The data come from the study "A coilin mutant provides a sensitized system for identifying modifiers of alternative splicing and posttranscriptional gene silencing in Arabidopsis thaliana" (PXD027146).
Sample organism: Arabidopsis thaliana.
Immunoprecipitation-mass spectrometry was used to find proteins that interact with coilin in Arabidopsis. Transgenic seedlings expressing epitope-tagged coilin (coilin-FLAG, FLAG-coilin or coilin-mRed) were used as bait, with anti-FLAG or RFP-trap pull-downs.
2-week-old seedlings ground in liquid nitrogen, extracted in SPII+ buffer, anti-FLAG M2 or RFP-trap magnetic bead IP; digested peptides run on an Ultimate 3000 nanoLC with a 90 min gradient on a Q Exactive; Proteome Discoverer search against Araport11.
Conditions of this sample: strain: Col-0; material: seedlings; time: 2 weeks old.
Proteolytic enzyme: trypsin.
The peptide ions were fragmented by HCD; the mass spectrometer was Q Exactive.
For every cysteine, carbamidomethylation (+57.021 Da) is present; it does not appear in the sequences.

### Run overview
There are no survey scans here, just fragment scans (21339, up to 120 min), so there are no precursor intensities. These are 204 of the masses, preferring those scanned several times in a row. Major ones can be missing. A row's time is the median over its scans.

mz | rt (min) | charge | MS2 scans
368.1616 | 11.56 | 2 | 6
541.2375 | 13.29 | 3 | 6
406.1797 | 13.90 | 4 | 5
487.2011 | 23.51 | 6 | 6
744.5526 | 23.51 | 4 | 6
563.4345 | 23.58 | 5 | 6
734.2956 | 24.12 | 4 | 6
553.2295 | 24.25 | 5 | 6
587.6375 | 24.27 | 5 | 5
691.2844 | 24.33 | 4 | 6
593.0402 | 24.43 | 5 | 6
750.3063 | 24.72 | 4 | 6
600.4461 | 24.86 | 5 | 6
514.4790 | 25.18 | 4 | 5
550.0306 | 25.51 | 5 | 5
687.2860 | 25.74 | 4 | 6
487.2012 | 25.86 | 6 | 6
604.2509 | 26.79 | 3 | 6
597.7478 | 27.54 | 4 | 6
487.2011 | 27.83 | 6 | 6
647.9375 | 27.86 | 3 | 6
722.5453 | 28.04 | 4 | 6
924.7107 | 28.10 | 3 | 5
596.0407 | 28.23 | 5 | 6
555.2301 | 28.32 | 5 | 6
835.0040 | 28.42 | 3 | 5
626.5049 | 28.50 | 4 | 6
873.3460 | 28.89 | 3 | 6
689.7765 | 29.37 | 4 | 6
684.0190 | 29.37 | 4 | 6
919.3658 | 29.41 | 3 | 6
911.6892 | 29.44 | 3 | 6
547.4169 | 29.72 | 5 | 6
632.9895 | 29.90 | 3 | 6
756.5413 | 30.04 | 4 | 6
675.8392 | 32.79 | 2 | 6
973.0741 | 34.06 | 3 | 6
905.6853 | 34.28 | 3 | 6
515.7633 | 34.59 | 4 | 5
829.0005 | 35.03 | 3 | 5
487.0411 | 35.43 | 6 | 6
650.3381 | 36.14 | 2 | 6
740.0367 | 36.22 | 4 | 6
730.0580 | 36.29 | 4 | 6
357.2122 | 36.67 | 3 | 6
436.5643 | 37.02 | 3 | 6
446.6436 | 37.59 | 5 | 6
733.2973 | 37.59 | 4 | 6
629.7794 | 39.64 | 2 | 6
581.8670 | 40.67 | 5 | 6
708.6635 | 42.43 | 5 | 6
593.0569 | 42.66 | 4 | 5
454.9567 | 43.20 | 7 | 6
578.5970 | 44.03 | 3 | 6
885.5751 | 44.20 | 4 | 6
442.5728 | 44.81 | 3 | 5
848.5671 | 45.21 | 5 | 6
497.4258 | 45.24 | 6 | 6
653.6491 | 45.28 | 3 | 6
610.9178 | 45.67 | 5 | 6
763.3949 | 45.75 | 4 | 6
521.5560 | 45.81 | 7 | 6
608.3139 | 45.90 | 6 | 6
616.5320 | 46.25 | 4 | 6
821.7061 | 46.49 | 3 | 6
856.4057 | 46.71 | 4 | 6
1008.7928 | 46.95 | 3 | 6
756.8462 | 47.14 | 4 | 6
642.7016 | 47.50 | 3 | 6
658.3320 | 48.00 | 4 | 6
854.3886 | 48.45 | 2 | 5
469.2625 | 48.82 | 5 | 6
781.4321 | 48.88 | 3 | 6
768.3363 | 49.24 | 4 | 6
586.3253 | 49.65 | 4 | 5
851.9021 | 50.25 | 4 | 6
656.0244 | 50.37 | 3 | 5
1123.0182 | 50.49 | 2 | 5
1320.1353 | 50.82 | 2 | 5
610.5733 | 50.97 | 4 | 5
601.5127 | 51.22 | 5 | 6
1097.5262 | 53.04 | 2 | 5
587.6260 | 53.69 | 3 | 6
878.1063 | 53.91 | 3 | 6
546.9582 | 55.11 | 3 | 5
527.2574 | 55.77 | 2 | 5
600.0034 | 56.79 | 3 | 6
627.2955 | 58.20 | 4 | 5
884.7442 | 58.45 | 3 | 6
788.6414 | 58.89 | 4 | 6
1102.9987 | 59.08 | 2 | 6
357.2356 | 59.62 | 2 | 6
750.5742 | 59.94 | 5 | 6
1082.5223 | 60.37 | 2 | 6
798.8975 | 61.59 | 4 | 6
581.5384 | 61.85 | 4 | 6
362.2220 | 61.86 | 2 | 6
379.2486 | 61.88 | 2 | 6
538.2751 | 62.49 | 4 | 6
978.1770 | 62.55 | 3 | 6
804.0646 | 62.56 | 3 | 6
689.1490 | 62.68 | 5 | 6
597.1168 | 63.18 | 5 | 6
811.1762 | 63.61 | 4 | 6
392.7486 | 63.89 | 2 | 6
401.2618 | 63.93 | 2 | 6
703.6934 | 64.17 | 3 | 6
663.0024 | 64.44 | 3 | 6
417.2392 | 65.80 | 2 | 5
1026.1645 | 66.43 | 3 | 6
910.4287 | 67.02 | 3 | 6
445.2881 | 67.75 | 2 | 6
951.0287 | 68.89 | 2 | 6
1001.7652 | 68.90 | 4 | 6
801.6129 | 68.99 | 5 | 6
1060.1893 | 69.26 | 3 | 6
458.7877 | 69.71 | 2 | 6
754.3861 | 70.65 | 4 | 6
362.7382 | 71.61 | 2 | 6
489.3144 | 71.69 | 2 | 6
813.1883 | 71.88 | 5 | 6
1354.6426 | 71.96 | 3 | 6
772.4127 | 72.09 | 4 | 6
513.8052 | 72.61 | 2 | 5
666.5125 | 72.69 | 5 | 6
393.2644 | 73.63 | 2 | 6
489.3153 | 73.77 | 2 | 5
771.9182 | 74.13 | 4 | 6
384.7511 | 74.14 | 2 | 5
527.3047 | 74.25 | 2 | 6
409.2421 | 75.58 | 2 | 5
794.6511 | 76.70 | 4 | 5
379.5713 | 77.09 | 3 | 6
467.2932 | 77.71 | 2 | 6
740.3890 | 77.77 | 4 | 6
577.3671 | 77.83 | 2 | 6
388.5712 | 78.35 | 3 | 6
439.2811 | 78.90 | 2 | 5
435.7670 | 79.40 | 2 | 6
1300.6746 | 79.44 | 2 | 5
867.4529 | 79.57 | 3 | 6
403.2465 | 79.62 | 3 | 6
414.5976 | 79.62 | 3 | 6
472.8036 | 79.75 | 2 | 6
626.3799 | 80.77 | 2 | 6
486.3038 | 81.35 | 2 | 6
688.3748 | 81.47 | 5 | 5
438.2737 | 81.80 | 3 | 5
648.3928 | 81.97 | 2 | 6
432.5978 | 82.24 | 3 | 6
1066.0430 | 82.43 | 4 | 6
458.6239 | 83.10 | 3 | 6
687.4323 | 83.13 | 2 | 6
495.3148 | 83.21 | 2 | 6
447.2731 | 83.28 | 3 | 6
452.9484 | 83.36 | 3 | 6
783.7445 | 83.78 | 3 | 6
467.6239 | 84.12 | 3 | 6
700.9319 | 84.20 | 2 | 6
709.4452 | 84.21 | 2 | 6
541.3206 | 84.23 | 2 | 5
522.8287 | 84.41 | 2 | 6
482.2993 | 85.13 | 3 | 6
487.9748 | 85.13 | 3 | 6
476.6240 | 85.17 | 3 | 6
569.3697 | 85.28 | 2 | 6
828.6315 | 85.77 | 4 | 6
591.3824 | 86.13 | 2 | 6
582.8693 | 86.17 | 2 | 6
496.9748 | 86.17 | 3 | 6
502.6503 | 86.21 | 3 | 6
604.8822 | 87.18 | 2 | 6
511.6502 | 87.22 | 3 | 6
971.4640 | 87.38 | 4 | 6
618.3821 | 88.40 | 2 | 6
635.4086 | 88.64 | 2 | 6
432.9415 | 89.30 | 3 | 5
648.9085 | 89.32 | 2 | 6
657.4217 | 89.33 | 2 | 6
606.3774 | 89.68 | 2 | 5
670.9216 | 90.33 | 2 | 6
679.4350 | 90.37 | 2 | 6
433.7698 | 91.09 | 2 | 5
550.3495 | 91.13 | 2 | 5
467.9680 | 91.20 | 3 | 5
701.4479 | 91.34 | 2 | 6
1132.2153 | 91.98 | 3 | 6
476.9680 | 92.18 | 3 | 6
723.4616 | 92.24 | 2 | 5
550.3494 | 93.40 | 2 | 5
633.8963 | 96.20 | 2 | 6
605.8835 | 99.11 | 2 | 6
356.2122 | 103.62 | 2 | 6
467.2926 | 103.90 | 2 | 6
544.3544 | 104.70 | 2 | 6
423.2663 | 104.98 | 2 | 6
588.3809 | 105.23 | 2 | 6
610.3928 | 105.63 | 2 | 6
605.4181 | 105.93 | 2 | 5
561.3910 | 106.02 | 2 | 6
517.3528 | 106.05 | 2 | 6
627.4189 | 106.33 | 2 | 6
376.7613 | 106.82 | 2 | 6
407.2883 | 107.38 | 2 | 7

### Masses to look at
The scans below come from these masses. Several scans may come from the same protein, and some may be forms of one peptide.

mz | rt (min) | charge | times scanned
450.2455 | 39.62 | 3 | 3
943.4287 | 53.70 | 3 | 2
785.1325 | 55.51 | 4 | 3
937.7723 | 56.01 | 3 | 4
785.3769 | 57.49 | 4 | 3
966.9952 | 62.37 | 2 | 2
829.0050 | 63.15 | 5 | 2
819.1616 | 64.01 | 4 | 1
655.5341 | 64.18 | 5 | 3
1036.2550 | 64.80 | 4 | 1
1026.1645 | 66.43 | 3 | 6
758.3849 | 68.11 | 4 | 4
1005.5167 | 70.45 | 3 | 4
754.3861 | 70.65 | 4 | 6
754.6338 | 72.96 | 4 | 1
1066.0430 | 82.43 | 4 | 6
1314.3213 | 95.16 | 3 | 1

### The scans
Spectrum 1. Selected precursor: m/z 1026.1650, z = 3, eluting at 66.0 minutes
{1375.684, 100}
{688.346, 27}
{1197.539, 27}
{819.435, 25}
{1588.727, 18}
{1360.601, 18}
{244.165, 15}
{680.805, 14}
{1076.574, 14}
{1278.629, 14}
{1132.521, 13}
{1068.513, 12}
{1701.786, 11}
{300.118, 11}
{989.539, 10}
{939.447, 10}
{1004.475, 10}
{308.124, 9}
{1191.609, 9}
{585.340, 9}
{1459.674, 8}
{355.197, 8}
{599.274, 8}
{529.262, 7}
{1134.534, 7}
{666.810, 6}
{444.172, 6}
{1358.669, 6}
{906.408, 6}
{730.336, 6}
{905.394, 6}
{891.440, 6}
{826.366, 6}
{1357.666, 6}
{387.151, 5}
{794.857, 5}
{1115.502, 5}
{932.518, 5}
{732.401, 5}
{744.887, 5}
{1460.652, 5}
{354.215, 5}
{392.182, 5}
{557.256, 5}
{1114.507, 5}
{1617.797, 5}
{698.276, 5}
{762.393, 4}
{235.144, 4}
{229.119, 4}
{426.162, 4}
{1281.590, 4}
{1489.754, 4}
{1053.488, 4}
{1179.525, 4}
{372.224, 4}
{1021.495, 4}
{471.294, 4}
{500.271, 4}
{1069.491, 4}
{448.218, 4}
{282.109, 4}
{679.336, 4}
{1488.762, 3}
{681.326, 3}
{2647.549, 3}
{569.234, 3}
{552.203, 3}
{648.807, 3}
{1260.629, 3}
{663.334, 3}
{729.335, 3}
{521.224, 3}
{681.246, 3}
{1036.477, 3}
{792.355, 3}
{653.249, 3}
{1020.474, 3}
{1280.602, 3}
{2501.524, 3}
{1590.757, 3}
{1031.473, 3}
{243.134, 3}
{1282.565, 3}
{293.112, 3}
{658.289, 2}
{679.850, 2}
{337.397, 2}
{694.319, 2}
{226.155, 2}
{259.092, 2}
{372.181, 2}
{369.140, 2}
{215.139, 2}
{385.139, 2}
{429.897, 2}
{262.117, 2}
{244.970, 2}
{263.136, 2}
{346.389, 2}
Proposed peptide: SGYFNEKLEEYVEIPSDSGISFNVQPK
Match probability: 99%
Marked peaks: y13 at 1375.68; y13^2 at 688.35; b10 at 1197.54; y7 at 819.44; b13 at 1588.73; b11 at 1360.60; y2 at 244.17; b11^2 at 680.81; y10 at 1076.57; y12 at 1278.63; b9 at 1068.51; b14 at 1701.79; int. PSD at 300.12; y9 at 989.54; b8 at 939.45; b3 at 308.12; y11 at 1191.61; y5 at 585.34; b12 at 1459.67; y3-17 at 355.20; b10^2 at 599.27; int. PSDSG at 444.17; y13-17 at 1358.67; b12^2 at 730.34; b7 at 826.37; y13-18 at 1357.67; int. PSDS at 387.15; b13^2 at 794.86; y8 at 932.52; y6 at 732.40; y14^2 at 744.89; y3-18 at 354.22; int. EYV at 392.18; int. PSDSGI at 557.26; y15 at 1617.80; b6 at 698.28; int. YV-28 at 235.14; int. VE at 229.12; y14 isotope at 1489.75; b10-18 at 1179.53; y3 at 372.22; y4 at 471.29; int. EKLE at 500.27; int. SFNV at 448.22; int. PSD-18 at 282.11; y13-18^2 at 679.34; y14 at 1488.76; b5 at 569.23; b5-17 at 552.20; y12-18 at 1260.63; int. EEYV at 521.22; b6-17 at 681.25; prec-17^3 at 1020.47; int. LE at 243.13; int. EY at 293.11; y2-18 at 226.16; int. EE at 259.09; int. LE-28 at 215.14; int. FN at 262.12; int. YV at 263.14

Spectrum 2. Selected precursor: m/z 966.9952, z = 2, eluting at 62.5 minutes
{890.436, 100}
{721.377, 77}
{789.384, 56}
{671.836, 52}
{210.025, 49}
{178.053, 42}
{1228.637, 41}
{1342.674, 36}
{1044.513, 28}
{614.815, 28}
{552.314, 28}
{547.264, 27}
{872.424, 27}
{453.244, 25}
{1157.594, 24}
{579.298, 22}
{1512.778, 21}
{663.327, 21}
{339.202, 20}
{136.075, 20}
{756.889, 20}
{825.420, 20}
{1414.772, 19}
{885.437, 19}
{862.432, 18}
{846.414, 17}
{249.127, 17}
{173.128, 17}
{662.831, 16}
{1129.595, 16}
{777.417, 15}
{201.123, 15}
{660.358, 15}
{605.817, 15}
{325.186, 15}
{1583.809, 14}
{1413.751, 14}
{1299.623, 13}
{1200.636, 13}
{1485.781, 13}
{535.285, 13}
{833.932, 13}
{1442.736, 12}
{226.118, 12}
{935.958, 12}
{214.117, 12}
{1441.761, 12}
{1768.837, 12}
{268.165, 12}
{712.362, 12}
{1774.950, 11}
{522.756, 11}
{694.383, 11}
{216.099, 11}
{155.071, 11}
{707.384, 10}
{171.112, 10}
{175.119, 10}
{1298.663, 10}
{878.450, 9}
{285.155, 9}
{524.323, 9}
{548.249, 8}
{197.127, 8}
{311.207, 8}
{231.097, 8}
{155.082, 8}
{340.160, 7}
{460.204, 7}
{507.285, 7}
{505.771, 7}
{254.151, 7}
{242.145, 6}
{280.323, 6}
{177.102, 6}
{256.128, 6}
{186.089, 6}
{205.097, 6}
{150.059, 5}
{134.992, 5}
Proposed peptide: FRQDIETPGLANVAATVM
Match probability: 99%
Marked peaks: b7 at 890.44; b13^2 at 721.38; b6 at 789.38; b12^2 at 671.84; b11 at 1228.64; b12 at 1342.67; b9 at 1044.51; b11^2 at 614.82; int. PGLANV at 552.31; b4 at 547.26; b7-18 at 872.42; int. PGLAN at 453.24; b10 at 1157.59; b10^2 at 579.30; b14 at 1512.78; b12-17^2 at 663.33; int. PGLA at 339.20; b14^2 at 756.89; y2 at 249.13; int. TV-28 at 173.13; b12-18^2 at 662.83; a10 at 1129.60; int. TV at 201.12; b5 at 660.36; b11-18^2 at 605.82; b15 at 1583.81; a13 at 1413.75; a11 at 1200.64; b16-18^2 at 833.93; int. NV at 214.12; b13 at 1441.76; int. PGL at 268.17; b13-18^2 at 712.36; b9^2 at 522.76; int. GL at 171.11; int. ANV at 285.16; int. ET at 231.10; int. PG at 155.08; int. TPG at 256.13; int. AN at 186.09; y1 at 150.06

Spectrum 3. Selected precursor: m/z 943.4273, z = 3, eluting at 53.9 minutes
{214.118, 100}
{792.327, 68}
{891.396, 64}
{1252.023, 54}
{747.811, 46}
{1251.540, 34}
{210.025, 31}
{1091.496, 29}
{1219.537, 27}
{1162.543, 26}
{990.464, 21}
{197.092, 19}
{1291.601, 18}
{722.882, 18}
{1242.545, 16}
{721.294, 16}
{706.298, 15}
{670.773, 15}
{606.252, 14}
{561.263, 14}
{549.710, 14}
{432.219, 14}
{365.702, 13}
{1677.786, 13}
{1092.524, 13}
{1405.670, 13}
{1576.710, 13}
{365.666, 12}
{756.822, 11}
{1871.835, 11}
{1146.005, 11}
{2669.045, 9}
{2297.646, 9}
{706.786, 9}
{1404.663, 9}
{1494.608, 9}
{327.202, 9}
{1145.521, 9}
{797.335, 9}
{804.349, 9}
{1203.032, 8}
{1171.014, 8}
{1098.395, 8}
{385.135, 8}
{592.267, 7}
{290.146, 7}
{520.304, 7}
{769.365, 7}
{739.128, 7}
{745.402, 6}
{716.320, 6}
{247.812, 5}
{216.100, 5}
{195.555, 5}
Proposed peptide: VNLPN(deam)GDM(ox)VGHTGDIEATVVACEAADR
Match probability: 60%
Marked peaks: b2 at 214.12; y7 at 792.33; y8 at 891.40; y24^2 at 1251.54; y10 at 1091.50; y24-64^2 at 1219.54; y11 at 1162.54; y9 at 990.46; b2-17 at 197.09; y12 at 1291.60; y24-18^2 at 1242.55; y6 at 721.29; y5 at 561.26; y4 at 432.22; y16 at 1677.79; y13 isotope at 1405.67; y15 at 1576.71; y18 at 1871.84; y13 at 1404.66; b3 at 327.20; y22^2 at 1145.52; y23^2 at 1203.03; y23-64^2 at 1171.01; int. PN(deam)GD at 385.14; y2 at 290.15; b15^2 at 769.37

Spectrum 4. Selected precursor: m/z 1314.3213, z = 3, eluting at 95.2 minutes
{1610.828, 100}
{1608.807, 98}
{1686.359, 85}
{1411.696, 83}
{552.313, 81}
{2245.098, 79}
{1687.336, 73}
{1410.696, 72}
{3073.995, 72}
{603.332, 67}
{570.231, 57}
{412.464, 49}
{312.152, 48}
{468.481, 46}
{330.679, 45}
Proposed peptide: (pyro)-QDIETPGLANVAATVMNLHGFVAPSDYETSLIEVVEK
Match probability: 60%
Marked peaks: y14 at 1608.81; y32^2 at 1686.36; int. PGLANV at 552.31; b22-17 at 2245.10; y26^2 at 1410.70; y5 at 603.33; b5 at 570.23; a3 at 312.15

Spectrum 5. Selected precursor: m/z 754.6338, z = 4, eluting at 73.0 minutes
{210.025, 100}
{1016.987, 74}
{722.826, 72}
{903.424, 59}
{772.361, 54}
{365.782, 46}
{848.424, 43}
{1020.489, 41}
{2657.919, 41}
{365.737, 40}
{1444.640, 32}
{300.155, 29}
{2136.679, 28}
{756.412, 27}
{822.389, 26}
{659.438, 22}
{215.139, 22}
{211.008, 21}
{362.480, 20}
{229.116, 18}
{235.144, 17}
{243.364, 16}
Proposed peptide: TILDAIEQVGGIYVVTADHGN(deam)AEDMVKR
Match probability: 90%
Marked peaks: y19^2 at 1016.99; y13^2 at 722.83; y16^2 at 903.42; y14^2 at 772.36; y7 at 848.42; y9 at 1020.49; y13 at 1444.64; int. LDA at 300.16; b7 at 756.41; b2 at 215.14; int. LD at 229.12

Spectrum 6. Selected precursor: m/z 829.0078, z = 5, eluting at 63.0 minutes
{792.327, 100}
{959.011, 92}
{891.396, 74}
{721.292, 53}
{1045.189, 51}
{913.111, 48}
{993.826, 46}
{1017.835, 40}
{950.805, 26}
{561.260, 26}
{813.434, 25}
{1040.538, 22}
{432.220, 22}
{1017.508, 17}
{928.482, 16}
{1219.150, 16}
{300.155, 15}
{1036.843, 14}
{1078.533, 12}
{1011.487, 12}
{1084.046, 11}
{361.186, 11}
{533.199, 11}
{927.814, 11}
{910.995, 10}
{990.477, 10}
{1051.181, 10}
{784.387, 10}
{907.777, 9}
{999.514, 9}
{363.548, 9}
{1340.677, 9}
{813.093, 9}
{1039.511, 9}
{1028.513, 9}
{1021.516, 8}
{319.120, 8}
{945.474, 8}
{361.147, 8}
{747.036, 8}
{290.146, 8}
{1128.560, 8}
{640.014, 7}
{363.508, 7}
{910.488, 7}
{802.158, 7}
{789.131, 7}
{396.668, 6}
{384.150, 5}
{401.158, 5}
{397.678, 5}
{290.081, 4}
Proposed peptide: DAILSGKFDQVRVNLPNGDMVGHTGDIEATVVACEAADR
Match probability: 90%
Marked peaks: y7 at 792.33; y8 at 891.40; y6 at 721.29; b26^3 at 913.11; b28^3 at 993.83; b29^3 isotope at 1017.84; b27^3 at 950.81; y5 at 561.26; y4 at 432.22; b29^3 at 1017.51; b3 at 300.16; y3 at 361.19; y9 at 990.48; b30^3 at 1051.18; y6^2 at 361.15; y2 at 290.15; y7^2 at 396.67; int. PNGD at 384.15; int. CE at 290.08

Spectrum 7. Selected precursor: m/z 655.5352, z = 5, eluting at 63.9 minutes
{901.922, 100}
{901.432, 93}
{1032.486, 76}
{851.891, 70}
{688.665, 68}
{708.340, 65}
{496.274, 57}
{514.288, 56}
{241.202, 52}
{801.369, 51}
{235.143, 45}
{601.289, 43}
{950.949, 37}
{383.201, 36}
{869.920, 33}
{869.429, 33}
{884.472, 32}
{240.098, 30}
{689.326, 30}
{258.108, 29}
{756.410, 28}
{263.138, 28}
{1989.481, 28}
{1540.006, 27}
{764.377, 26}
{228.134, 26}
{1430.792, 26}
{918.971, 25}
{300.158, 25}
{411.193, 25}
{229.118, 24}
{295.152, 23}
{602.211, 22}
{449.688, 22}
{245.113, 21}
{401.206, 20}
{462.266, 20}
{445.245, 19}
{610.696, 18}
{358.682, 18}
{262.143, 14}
Against scan 5, this peptide measures about 258.13 Da heavier. The peaks in common include scan 5's b7. Moved by the same mass, divided by the ion's charge: that scan's y13^2 to 851.89 (y15^2 here), y14^2 to 901.43 (y16^2 here), y16^2 to 1032.49 (y18^2 here).
Proposed peptide: TILDAIEQVGGIYVVTADHGNAEDM(ox)VKRDK
Match probability: 90%
Marked peaks: y16^2 at 901.43; y18^2 at 1032.49; y15^2 at 851.89; y18^3 at 688.67; y12^2 at 708.34; b5-18 at 496.27; b5 at 514.29; y14^2 at 801.37; int. YV-28 at 235.14; y16^3 at 601.29; y17^2 at 950.95; y16-64^2 at 869.43; b8 at 884.47; int. EQ-18 at 240.10; int. EQ at 258.11; b7 at 756.41; int. YV at 263.14; y21^3 at 764.38; int. QV at 228.13; int. LDA at 300.16; int. LD at 229.12; y2-17 at 245.11; y3-17 at 401.21; y2 at 262.14

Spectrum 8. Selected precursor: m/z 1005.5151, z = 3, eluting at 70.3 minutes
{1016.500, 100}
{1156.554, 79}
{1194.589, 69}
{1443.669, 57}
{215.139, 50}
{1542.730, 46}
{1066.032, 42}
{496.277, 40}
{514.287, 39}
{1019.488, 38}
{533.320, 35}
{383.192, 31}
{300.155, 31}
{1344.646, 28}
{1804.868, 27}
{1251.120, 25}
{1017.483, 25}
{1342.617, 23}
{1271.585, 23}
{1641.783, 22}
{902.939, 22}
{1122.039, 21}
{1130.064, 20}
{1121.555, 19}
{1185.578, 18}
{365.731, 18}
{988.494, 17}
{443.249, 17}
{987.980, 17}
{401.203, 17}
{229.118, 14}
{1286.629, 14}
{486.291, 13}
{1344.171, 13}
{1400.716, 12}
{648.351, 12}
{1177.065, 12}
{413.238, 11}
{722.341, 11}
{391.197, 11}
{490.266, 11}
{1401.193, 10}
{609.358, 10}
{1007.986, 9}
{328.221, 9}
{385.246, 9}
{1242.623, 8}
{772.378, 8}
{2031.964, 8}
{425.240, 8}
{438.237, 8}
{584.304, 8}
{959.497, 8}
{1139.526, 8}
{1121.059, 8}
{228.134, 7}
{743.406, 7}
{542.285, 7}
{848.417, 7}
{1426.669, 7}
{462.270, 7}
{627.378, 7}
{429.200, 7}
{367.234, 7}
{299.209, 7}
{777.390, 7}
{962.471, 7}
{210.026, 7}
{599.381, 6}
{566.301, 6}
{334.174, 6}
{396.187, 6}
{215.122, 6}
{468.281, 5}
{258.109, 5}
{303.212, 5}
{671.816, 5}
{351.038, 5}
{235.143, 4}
Compared with scan 5, the neutral mass is about 0.98 Da lighter. The peaks in common include scan 5's b2 and y7. Shifted by that mass, divided by the ion's charge: that scan's y9 to 1019.49, y13 to 1443.67, y13^2 to 722.34, y16^2 to 902.94, y19^2 to 1016.50.
Proposed peptide: TILDAIEQVGGIYVVTADHGNAEDMVKR
Match probability: 99%
Marked peaks: y19^2 at 1016.50; y10 at 1156.55; y22^2 at 1194.59; y13 at 1443.67; b2 at 215.14; y14 at 1542.73; y20^2 at 1066.03; b5-18 at 496.28; b5 at 514.29; y9 at 1019.49; y4 at 533.32; int. LDA at 300.16; y16 at 1804.87; y23^2 at 1251.12; y12 at 1342.62; y11 at 1271.59; y15 at 1641.78; y16^2 at 902.94; y21^2 at 1130.06; y21-17^2 at 1121.56; y22-18^2 at 1185.58; b4 at 443.25; y18^2 at 987.98; int. LD at 229.12; y24^2 at 1286.63; a5 at 486.29; y25^2 at 1344.17; y26^2 at 1400.72; y5 at 648.35; int. ILDA at 413.24; y13^2 at 722.34; int. GGIY at 391.20; b6-18 at 609.36; y19-17^2 at 1007.99; b3 at 328.22; y23-17^2 at 1242.62; y19 at 2031.96; b4-18 at 425.24; y10-17 at 1139.53; y21-18^2 at 1121.06; int. QV at 228.13; y7 at 848.42; b6 at 627.38; int. DAIE at 429.20; y6 at 777.39; y8 at 962.47; int. GIY at 334.17; int. EQ at 258.11; y2 at 303.21; y12^2 at 671.82

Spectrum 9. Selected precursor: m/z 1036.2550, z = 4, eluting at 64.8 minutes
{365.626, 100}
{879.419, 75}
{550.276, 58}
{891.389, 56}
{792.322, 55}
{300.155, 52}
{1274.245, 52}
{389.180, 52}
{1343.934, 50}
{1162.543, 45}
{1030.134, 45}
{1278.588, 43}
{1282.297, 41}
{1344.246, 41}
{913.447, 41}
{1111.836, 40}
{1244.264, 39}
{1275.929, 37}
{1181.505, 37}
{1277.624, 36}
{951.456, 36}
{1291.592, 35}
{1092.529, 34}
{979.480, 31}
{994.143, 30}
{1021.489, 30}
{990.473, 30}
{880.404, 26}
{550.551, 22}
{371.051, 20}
Proposed peptide: DAILSGKFDQVRVNLPN(deam)GDMVGHTGDIEATVVACEAADR
Match probability: 35%
Other candidates: DAILSGKFDQVRVNLPNGDMVGHTGDIEATVVACEAADR picked at isotope +1 (prob. 15%); DAILSGKFDQVRVN(deam)LPNGDMVGHTGDIEATVVACEAADR (prob. 5%)
A deamidated peptide is hard to tell from a heavier isotope of the unmodified one.
Marked peaks (best match): y8 at 891.39; y7 at 792.32; b3 at 300.16; y11 at 1162.54; b26^3 at 913.45; y12 at 1291.59; b28^3 at 994.14; y9 at 990.47

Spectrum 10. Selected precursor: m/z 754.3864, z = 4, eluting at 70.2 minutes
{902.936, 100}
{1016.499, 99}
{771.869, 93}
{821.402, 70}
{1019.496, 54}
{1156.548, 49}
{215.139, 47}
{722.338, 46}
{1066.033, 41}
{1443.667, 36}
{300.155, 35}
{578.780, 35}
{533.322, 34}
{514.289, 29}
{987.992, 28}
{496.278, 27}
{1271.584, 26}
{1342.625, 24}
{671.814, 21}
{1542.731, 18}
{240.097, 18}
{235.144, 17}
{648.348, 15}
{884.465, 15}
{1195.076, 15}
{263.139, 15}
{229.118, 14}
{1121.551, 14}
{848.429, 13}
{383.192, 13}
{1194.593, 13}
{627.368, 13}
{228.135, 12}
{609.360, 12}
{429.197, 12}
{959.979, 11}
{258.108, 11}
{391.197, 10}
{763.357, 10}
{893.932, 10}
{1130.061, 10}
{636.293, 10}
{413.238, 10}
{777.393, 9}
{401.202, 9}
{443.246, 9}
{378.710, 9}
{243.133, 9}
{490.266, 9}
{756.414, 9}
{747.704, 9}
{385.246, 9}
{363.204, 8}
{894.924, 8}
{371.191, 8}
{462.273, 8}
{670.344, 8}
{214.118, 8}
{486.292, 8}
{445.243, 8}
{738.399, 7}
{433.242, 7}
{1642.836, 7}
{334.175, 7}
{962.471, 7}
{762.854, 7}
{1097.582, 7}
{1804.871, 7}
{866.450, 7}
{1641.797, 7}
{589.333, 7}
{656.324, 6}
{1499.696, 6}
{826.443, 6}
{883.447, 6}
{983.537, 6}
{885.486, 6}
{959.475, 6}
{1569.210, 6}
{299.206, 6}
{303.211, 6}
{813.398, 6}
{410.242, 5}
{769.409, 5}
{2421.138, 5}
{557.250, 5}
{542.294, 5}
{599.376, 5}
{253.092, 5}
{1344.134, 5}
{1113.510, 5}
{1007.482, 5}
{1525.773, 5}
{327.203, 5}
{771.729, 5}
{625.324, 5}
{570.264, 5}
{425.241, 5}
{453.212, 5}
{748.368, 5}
Same neutral mass as scan 8, in a different charge state and at about the same time. The peaks in common include scan 8's y15, y16, y16^2, y18^2, y19^2, y20^2, y21^2 and y22^2.
Proposed peptide: TILDAIEQVGGIYVVTADHGNAEDMVKR
Match probability: 99%
Marked peaks: y16^2 at 902.94; y19^2 at 1016.50; y14^2 at 771.87; y15^2 at 821.40; y9 at 1019.50; y10 at 1156.55; b2 at 215.14; y13^2 at 722.34; y20^2 at 1066.03; y13 at 1443.67; int. LDA at 300.16; y10^2 at 578.78; y4 at 533.32; b5 at 514.29; y18^2 at 987.99; b5-18 at 496.28; y11 at 1271.58; y12 at 1342.63; y12^2 at 671.81; y14 at 1542.73; int. EQ-18 at 240.10; int. YV-28 at 235.14; y5 at 648.35; b8 at 884.47; int. YV at 263.14; int. LD at 229.12; y21-17^2 at 1121.55; y7 at 848.43; y22^2 at 1194.59; b6 at 627.37; int. QV at 228.14; b6-18 at 609.36; int. DAIE at 429.20; y17^2 isotope at 959.98; int. EQ at 258.11; int. GGIY at 391.20; y14-17^2 at 763.36; y16-18^2 at 893.93; y21^2 at 1130.06; y11^2 at 636.29; int. ILDA at 413.24; y6 at 777.39; b4 at 443.25; int. IE at 243.13; b7 at 756.41; int. IEQ at 371.19; int. VGG at 214.12; a5 at 486.29; b7-18 at 738.40; int. GIYV at 433.24; int. GIY at 334.18; y8 at 962.47; y14-18^2 at 762.85; b11 at 1097.58; y16 at 1804.87; b8-18 at 866.45; y15 at 1641.80; b9 at 983.54; y17^2 at 959.48; y2 at 303.21; a6 at 599.38; int. DH at 253.09; y19-18^2 at 1007.48; int. VGGI at 327.20; y10-17^2 at 570.26; b4-18 at 425.24

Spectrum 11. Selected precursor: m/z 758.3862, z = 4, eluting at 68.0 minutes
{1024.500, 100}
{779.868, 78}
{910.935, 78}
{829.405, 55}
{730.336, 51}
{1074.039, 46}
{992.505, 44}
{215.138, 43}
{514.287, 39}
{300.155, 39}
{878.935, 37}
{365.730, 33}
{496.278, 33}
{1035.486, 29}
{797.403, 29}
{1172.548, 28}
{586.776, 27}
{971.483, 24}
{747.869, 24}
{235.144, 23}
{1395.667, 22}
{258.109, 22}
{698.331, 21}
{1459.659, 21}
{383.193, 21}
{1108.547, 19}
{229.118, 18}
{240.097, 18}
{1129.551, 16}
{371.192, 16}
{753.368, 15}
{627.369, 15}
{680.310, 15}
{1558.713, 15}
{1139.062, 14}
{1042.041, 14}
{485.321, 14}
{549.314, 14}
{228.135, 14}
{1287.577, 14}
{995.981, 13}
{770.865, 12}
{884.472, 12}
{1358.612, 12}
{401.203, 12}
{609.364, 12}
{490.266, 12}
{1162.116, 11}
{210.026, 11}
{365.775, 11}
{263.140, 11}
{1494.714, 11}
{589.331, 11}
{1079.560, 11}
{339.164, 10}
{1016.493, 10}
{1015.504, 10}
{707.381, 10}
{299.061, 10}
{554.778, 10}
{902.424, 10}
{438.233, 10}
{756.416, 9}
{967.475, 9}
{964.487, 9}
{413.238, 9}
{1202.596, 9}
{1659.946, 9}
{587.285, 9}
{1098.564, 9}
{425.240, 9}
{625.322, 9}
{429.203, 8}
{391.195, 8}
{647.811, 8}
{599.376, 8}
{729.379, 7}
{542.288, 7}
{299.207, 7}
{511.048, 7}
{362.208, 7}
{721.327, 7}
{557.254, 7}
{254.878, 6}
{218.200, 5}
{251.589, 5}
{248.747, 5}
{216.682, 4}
Compared with scan 8, the neutral mass is about 15.99 Da heavier. Shared peaks include scan 8's b2, b5 and b6. Shifted by that mass: that scan's y4 to 549.31, y9 to 1035.49, y10 to 1172.55, y11 to 1287.58, y12 to 1358.61.
Proposed peptide: TILDAIEQVGGIYVVTADHGNAEDM(ox)VKR
Match probability: 99%
Marked peaks: y19^2 at 1024.50; y14^2 at 779.87; y16^2 at 910.94; y15^2 at 829.41; y13^2 at 730.34; y20^2 at 1074.04; b2 at 215.14; b5 at 514.29; int. LDA at 300.16; y16-64^2 at 878.94; b5-18 at 496.28; y9 at 1035.49; y15-64^2 at 797.40; y10 at 1172.55; y10^2 at 586.78; y14-64^2 at 747.87; int. YV-28 at 235.14; y13-64 at 1395.67; int. EQ at 258.11; y13-64^2 at 698.33; y13 at 1459.66; y10-64 at 1108.55; int. LD at 229.12; int. EQ-18 at 240.10; y21-17^2 at 1129.55; int. IEQ at 371.19; b6 at 627.37; y14 at 1558.71; y4-64 at 485.32; y4 at 549.31; int. QV at 228.14; y11 at 1287.58; y18^2 at 995.98; y14-18^2 at 770.87; b8 at 884.47; y12 at 1358.61; b6-18 at 609.36; int. YV at 263.14; b11-18 at 1079.56; y19-18^2 at 1015.50; y10-64^2 at 554.78; y16-17^2 at 902.42; b7 at 756.42; y17^2 at 967.48; int. ILDA at 413.24; y22^2 at 1202.60; b4-18 at 425.24; int. GGIY at 391.20; a6 at 599.38; int. YVV at 362.21; y13-18^2 at 721.33

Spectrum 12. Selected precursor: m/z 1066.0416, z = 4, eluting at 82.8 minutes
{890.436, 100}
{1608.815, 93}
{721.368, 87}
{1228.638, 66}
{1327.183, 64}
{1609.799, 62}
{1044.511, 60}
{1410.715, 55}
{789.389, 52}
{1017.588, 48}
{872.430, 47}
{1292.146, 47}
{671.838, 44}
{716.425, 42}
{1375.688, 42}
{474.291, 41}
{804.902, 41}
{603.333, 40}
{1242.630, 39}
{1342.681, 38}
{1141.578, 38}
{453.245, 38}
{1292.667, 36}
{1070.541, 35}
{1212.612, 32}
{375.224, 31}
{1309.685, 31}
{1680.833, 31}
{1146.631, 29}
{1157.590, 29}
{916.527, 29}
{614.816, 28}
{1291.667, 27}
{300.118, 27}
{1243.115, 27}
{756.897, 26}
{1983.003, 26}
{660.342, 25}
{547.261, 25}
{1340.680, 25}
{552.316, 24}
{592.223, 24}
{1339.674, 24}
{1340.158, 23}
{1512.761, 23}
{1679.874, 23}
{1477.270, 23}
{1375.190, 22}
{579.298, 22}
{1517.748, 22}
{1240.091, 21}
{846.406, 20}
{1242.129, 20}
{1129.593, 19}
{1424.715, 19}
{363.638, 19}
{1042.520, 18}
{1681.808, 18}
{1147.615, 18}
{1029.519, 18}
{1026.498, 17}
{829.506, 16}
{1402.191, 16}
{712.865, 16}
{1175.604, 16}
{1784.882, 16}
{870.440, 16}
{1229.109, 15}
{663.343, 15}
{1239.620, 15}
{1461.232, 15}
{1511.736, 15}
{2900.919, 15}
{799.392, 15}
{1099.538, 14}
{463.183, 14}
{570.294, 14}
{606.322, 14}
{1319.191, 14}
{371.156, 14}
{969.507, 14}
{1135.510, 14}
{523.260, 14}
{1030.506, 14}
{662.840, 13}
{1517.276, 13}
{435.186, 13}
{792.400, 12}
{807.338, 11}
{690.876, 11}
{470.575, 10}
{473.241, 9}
Relative to scan 2, the neutral mass is about 2328.16 Da heavier. The peaks in common include scan 2's b10^2, b11, b11^2, b12, b12^2, b13^2, b14 and b14^2.
Proposed peptide: FRQDIETPGLANVAATVMNLHGFVAPSDYETSLIEVVEK
Match probability: 99%
Marked peaks: b7 at 890.44; y14 at 1608.82; b13^2 at 721.37; b11 at 1228.64; b25^2 at 1327.18; b9 at 1044.51; y26^2 at 1410.72; b6 at 789.39; y9 at 1017.59; b7-18 at 872.43; b12^2 at 671.84; y6 at 716.43; b26^2 at 1375.69; y4 at 474.29; y14^2 at 804.90; y5 at 603.33; b23^2 isotope at 1242.63; b12 at 1342.68; int. PGLAN at 453.25; y11-17 at 1292.67; y3 at 375.22; y11 at 1309.69; y10 at 1146.63; b10 at 1157.59; y8 at 916.53; b11^2 at 614.82; b24^2 at 1291.67; int. PSD at 300.12; b14^2 at 756.90; y18 at 1983.00; b5 at 660.34; b4 at 547.26; int. PGLANV at 552.32; int. PSDYE at 592.22; y24^2 at 1339.67; b14 at 1512.76; y25^2 at 1375.19; b10^2 at 579.30; b23^2 at 1242.13; y10-17 at 1129.59; y12 at 1424.72; b9-18 at 1026.50; y7 at 829.51; y26-17^2 at 1402.19; y12^2 at 712.87; b12-18^2 isotope at 663.34; y22^2 at 1239.62; y13 at 1511.74; int. PSDY at 463.18; b10-18^2 at 570.29; int. APSD at 371.16; b12-18^2 at 662.84; y28^2 at 1517.28; b15^2 at 792.40

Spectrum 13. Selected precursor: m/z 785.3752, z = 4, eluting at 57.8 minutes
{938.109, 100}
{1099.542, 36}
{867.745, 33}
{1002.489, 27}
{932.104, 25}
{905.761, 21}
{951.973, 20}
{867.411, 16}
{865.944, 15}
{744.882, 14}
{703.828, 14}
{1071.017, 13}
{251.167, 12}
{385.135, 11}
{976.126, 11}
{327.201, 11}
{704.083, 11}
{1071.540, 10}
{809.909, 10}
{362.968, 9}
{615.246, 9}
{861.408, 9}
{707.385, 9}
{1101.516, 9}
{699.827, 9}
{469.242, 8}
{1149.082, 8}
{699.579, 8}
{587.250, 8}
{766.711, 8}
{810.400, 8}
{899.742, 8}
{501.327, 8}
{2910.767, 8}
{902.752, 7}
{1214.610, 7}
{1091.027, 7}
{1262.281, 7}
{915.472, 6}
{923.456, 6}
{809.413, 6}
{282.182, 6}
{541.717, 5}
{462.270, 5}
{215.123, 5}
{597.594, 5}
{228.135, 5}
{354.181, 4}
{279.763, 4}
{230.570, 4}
Proposed peptide: VNLPN(deam)GDMVGHTGDIEATVVACEAADRAVR
Match probability: 85%
Marked peaks: y27^3 at 938.11; y21^2 at 1099.54; y25^3 isotope at 867.75; y19^2 at 1002.49; b27^3 at 932.10; y26^3 at 905.76; y18^2 at 951.97; y25^3 at 867.41; y16^2 at 865.94; y14^2 at 744.88; y27^4 at 703.83; y20^2 at 1071.02; y4^2 at 251.17; int. PN(deam)GD at 385.14; b3 at 327.20; y27^4 isotope at 704.08; y15^2 isotope at 809.91; int. PN(deam)GDMV at 615.25; b17^2 at 861.41; y10-17 at 1101.52; y22^2 at 1149.08; y4 at 501.33; y23^2 at 1214.61; y21-17^2 at 1091.03; y17^2 at 923.46; y15^2 at 809.41; int. NL at 228.14

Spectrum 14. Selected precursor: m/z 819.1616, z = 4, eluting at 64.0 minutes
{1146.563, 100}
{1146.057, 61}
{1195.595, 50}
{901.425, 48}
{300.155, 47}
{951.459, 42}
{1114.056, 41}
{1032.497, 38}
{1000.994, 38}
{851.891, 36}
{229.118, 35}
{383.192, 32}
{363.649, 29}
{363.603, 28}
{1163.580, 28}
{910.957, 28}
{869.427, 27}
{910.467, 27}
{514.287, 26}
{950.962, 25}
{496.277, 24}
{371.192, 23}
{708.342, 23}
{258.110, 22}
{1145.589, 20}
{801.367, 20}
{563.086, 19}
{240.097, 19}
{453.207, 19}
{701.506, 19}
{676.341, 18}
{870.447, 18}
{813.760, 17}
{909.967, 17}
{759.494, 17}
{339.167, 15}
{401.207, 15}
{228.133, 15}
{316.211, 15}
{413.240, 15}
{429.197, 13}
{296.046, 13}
The same neutral mass as scan 7, in a different charge state and at about the same time. The peaks in common include that scan's b5, y12^2, y14^2, y15^2, y16^2, y17^2 and y18^2.
Proposed peptide: TILDAIEQVGGIYVVTADHGNAEDM(ox)VKRDK
Match probability: 90%
Marked peaks: y21^2 isotope at 1146.56; y21^2 at 1146.06; y22^2 at 1195.60; y16^2 at 901.43; int. LDA at 300.16; y17^2 isotope at 951.46; y21-64^2 at 1114.06; y18^2 at 1032.50; y15^2 at 851.89; y16-64^2 at 869.43; b5 at 514.29; y17^2 at 950.96; b5-18 at 496.28; int. IEQ at 371.19; y12^2 at 708.34; y14^2 at 801.37; y12-64^2 at 676.34; y3-17 at 401.21; int. GGI at 228.13; int. ILDA at 413.24; int. DAIE at 429.20

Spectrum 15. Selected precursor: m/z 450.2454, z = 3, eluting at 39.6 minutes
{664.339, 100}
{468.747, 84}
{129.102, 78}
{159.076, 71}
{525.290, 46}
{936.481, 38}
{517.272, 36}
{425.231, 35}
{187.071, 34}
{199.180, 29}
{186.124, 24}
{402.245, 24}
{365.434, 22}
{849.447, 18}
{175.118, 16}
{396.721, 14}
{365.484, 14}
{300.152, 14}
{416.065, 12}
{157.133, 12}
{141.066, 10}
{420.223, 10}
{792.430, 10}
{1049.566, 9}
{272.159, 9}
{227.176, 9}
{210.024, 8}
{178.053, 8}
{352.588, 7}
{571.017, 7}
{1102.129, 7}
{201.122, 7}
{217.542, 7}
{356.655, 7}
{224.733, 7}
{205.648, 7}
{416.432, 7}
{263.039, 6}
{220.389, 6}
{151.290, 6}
Proposed peptide: DAILSGKFDQVR
Match probability: 99%
Marked peaks: y5 at 664.34; y8^2 at 468.75; a2 at 159.08; y9^2 at 525.29; y8 at 936.48; y4 at 517.27; y7^2 at 425.23; b2 at 187.07; int. IL-28 at 199.18; int. GK at 186.12; y3 at 402.25; y7 at 849.45; y1 at 175.12; y6^2 at 396.72; b3 at 300.15; int. SGKF at 420.22; y6 at 792.43; y9 at 1049.57; a3 at 272.16; int. IL at 227.18; int. LS at 201.12

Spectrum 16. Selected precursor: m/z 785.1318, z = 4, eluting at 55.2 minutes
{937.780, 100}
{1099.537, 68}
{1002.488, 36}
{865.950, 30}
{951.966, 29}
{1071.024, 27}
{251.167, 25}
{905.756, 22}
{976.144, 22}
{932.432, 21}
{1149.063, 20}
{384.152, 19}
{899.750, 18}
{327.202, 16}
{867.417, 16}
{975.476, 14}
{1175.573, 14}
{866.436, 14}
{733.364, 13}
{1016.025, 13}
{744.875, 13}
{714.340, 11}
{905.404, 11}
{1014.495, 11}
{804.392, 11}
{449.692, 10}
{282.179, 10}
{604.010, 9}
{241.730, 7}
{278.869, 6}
Compared with scan 13, this peptide measures about 0.97 Da lighter. The peaks in common include scan 13's y14^2, y16^2, y18^2, y19^2, y20^2, y21^2, y22^2 and y25^3. Moved by the same mass, divided by the ion's charge: that scan's y27^3 to 937.78.
Proposed peptide: VNLPNGDMVGHTGDIEATVVACEAADRAVR
Match probability: 90%
Marked peaks: y27^3 at 937.78; y21^2 at 1099.54; y19^2 at 1002.49; y16^2 at 865.95; y18^2 at 951.97; y20^2 at 1071.02; y4^2 at 251.17; y22^2 at 1149.06; int. PNGD at 384.15; b3 at 327.20; y25^3 at 867.42; y28^3 at 975.48; y21^3 at 733.36; y14^2 at 744.88; y20^3 at 714.34

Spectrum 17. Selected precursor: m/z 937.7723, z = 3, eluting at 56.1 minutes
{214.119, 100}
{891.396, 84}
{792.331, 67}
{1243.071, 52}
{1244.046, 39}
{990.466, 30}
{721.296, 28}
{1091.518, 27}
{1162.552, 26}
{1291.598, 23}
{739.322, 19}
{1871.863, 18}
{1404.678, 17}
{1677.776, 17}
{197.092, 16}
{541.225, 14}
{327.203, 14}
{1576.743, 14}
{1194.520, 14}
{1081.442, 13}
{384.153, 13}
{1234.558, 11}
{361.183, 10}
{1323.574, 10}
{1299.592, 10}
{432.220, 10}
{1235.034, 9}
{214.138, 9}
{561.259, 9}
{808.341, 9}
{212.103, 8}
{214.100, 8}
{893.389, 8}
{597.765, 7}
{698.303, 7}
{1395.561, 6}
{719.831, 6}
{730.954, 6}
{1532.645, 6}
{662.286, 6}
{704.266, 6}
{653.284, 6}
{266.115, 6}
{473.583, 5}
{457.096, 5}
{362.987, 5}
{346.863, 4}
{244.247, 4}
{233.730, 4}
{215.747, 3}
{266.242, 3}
Relative to scan 6, the neutral mass is about 1329.71 Da lighter. Shared peaks include that scan's y3, y4, y5, y6, y7, y8 and y9.
Proposed peptide: VNLPNGDMVGHTGDIEATVVACEAADR
Match probability: 99%
Marked peaks: b2 at 214.12; y8 at 891.40; y7 at 792.33; y24^2 at 1243.07; y9 at 990.47; y6 at 721.30; y10 at 1091.52; y11 at 1162.55; y12 at 1291.60; y18 at 1871.86; y13 at 1404.68; y16 at 1677.78; b2-17 at 197.09; b3 at 327.20; y15 at 1576.74; y23^2 at 1194.52; int. PNGD at 384.15; y24-17^2 at 1234.56; y3 at 361.18; y25^2 at 1299.59; y4 at 432.22; y5 at 561.26; int. PN at 212.10; y6-17 at 704.27

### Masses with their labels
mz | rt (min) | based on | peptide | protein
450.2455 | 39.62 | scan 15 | DAILSGKFDQVR | PGM2 (or a close relative)
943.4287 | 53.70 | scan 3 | VNLPN(deam)GDM(ox)VGHTGDIEATVVACEAADR (uncertain) | PGM2, if the peptide is right
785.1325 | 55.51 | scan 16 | VNLPNGDMVGHTGDIEATVVACEAADRAVR | PGM2
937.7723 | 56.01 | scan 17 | VNLPNGDMVGHTGDIEATVVACEAADR | PGM2
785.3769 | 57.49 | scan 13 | VNLPN(deam)GDMVGHTGDIEATVVACEAADRAVR | PGM2
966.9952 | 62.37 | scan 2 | FRQDIETPGLANVAATVM | PGM2
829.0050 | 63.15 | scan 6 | DAILSGKFDQVRVNLPNGDMVGHTGDIEATVVACEAADR | PGM2
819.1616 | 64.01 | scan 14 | TILDAIEQVGGIYVVTADHGNAEDM(ox)VKRDK | PGM2
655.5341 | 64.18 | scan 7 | TILDAIEQVGGIYVVTADHGNAEDM(ox)VKRDK | PGM2
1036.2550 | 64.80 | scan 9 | DAILSGKFDQVRVNLPN(deam)GDMVGHTGDIEATVVACEAADR (only a guess) | PGM2, if the peptide is right
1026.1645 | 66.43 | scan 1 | SGYFNEKLEEYVEIPSDSGISFNVQPK | PGM2 (or a close relative)
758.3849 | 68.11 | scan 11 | TILDAIEQVGGIYVVTADHGNAEDM(ox)VKR | PGM2
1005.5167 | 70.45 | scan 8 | TILDAIEQVGGIYVVTADHGNAEDMVKR | PGM2
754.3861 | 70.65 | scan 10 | TILDAIEQVGGIYVVTADHGNAEDMVKR | PGM2
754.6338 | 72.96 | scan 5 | TILDAIEQVGGIYVVTADHGN(deam)AEDMVKR | PGM2
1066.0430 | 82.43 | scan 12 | FRQDIETPGLANVAATVMNLHGFVAPSDYETSLIEVVEK | PGM2
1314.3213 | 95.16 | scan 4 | (pyro)-QDIETPGLANVAATVMNLHGFVAPSDYETSLIEVVEK (uncertain) | PGM2, if the peptide is right

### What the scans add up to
- Scans 1, 2, 5, 6, 7, 8, 10, 11, 12, 13, 14, 15, 16 and 17: 9 peptides of Probable 2,3-bisphosphoglycerate-independent phosphoglycerate mutase 2 (PGM2, Q9M9K1). These scans cover residues 375-401, 413-484 and 522-560 of its 560 residues. 2 of the peptides could also come from a close relative. Scans 3, 4 and 9 may belong here too.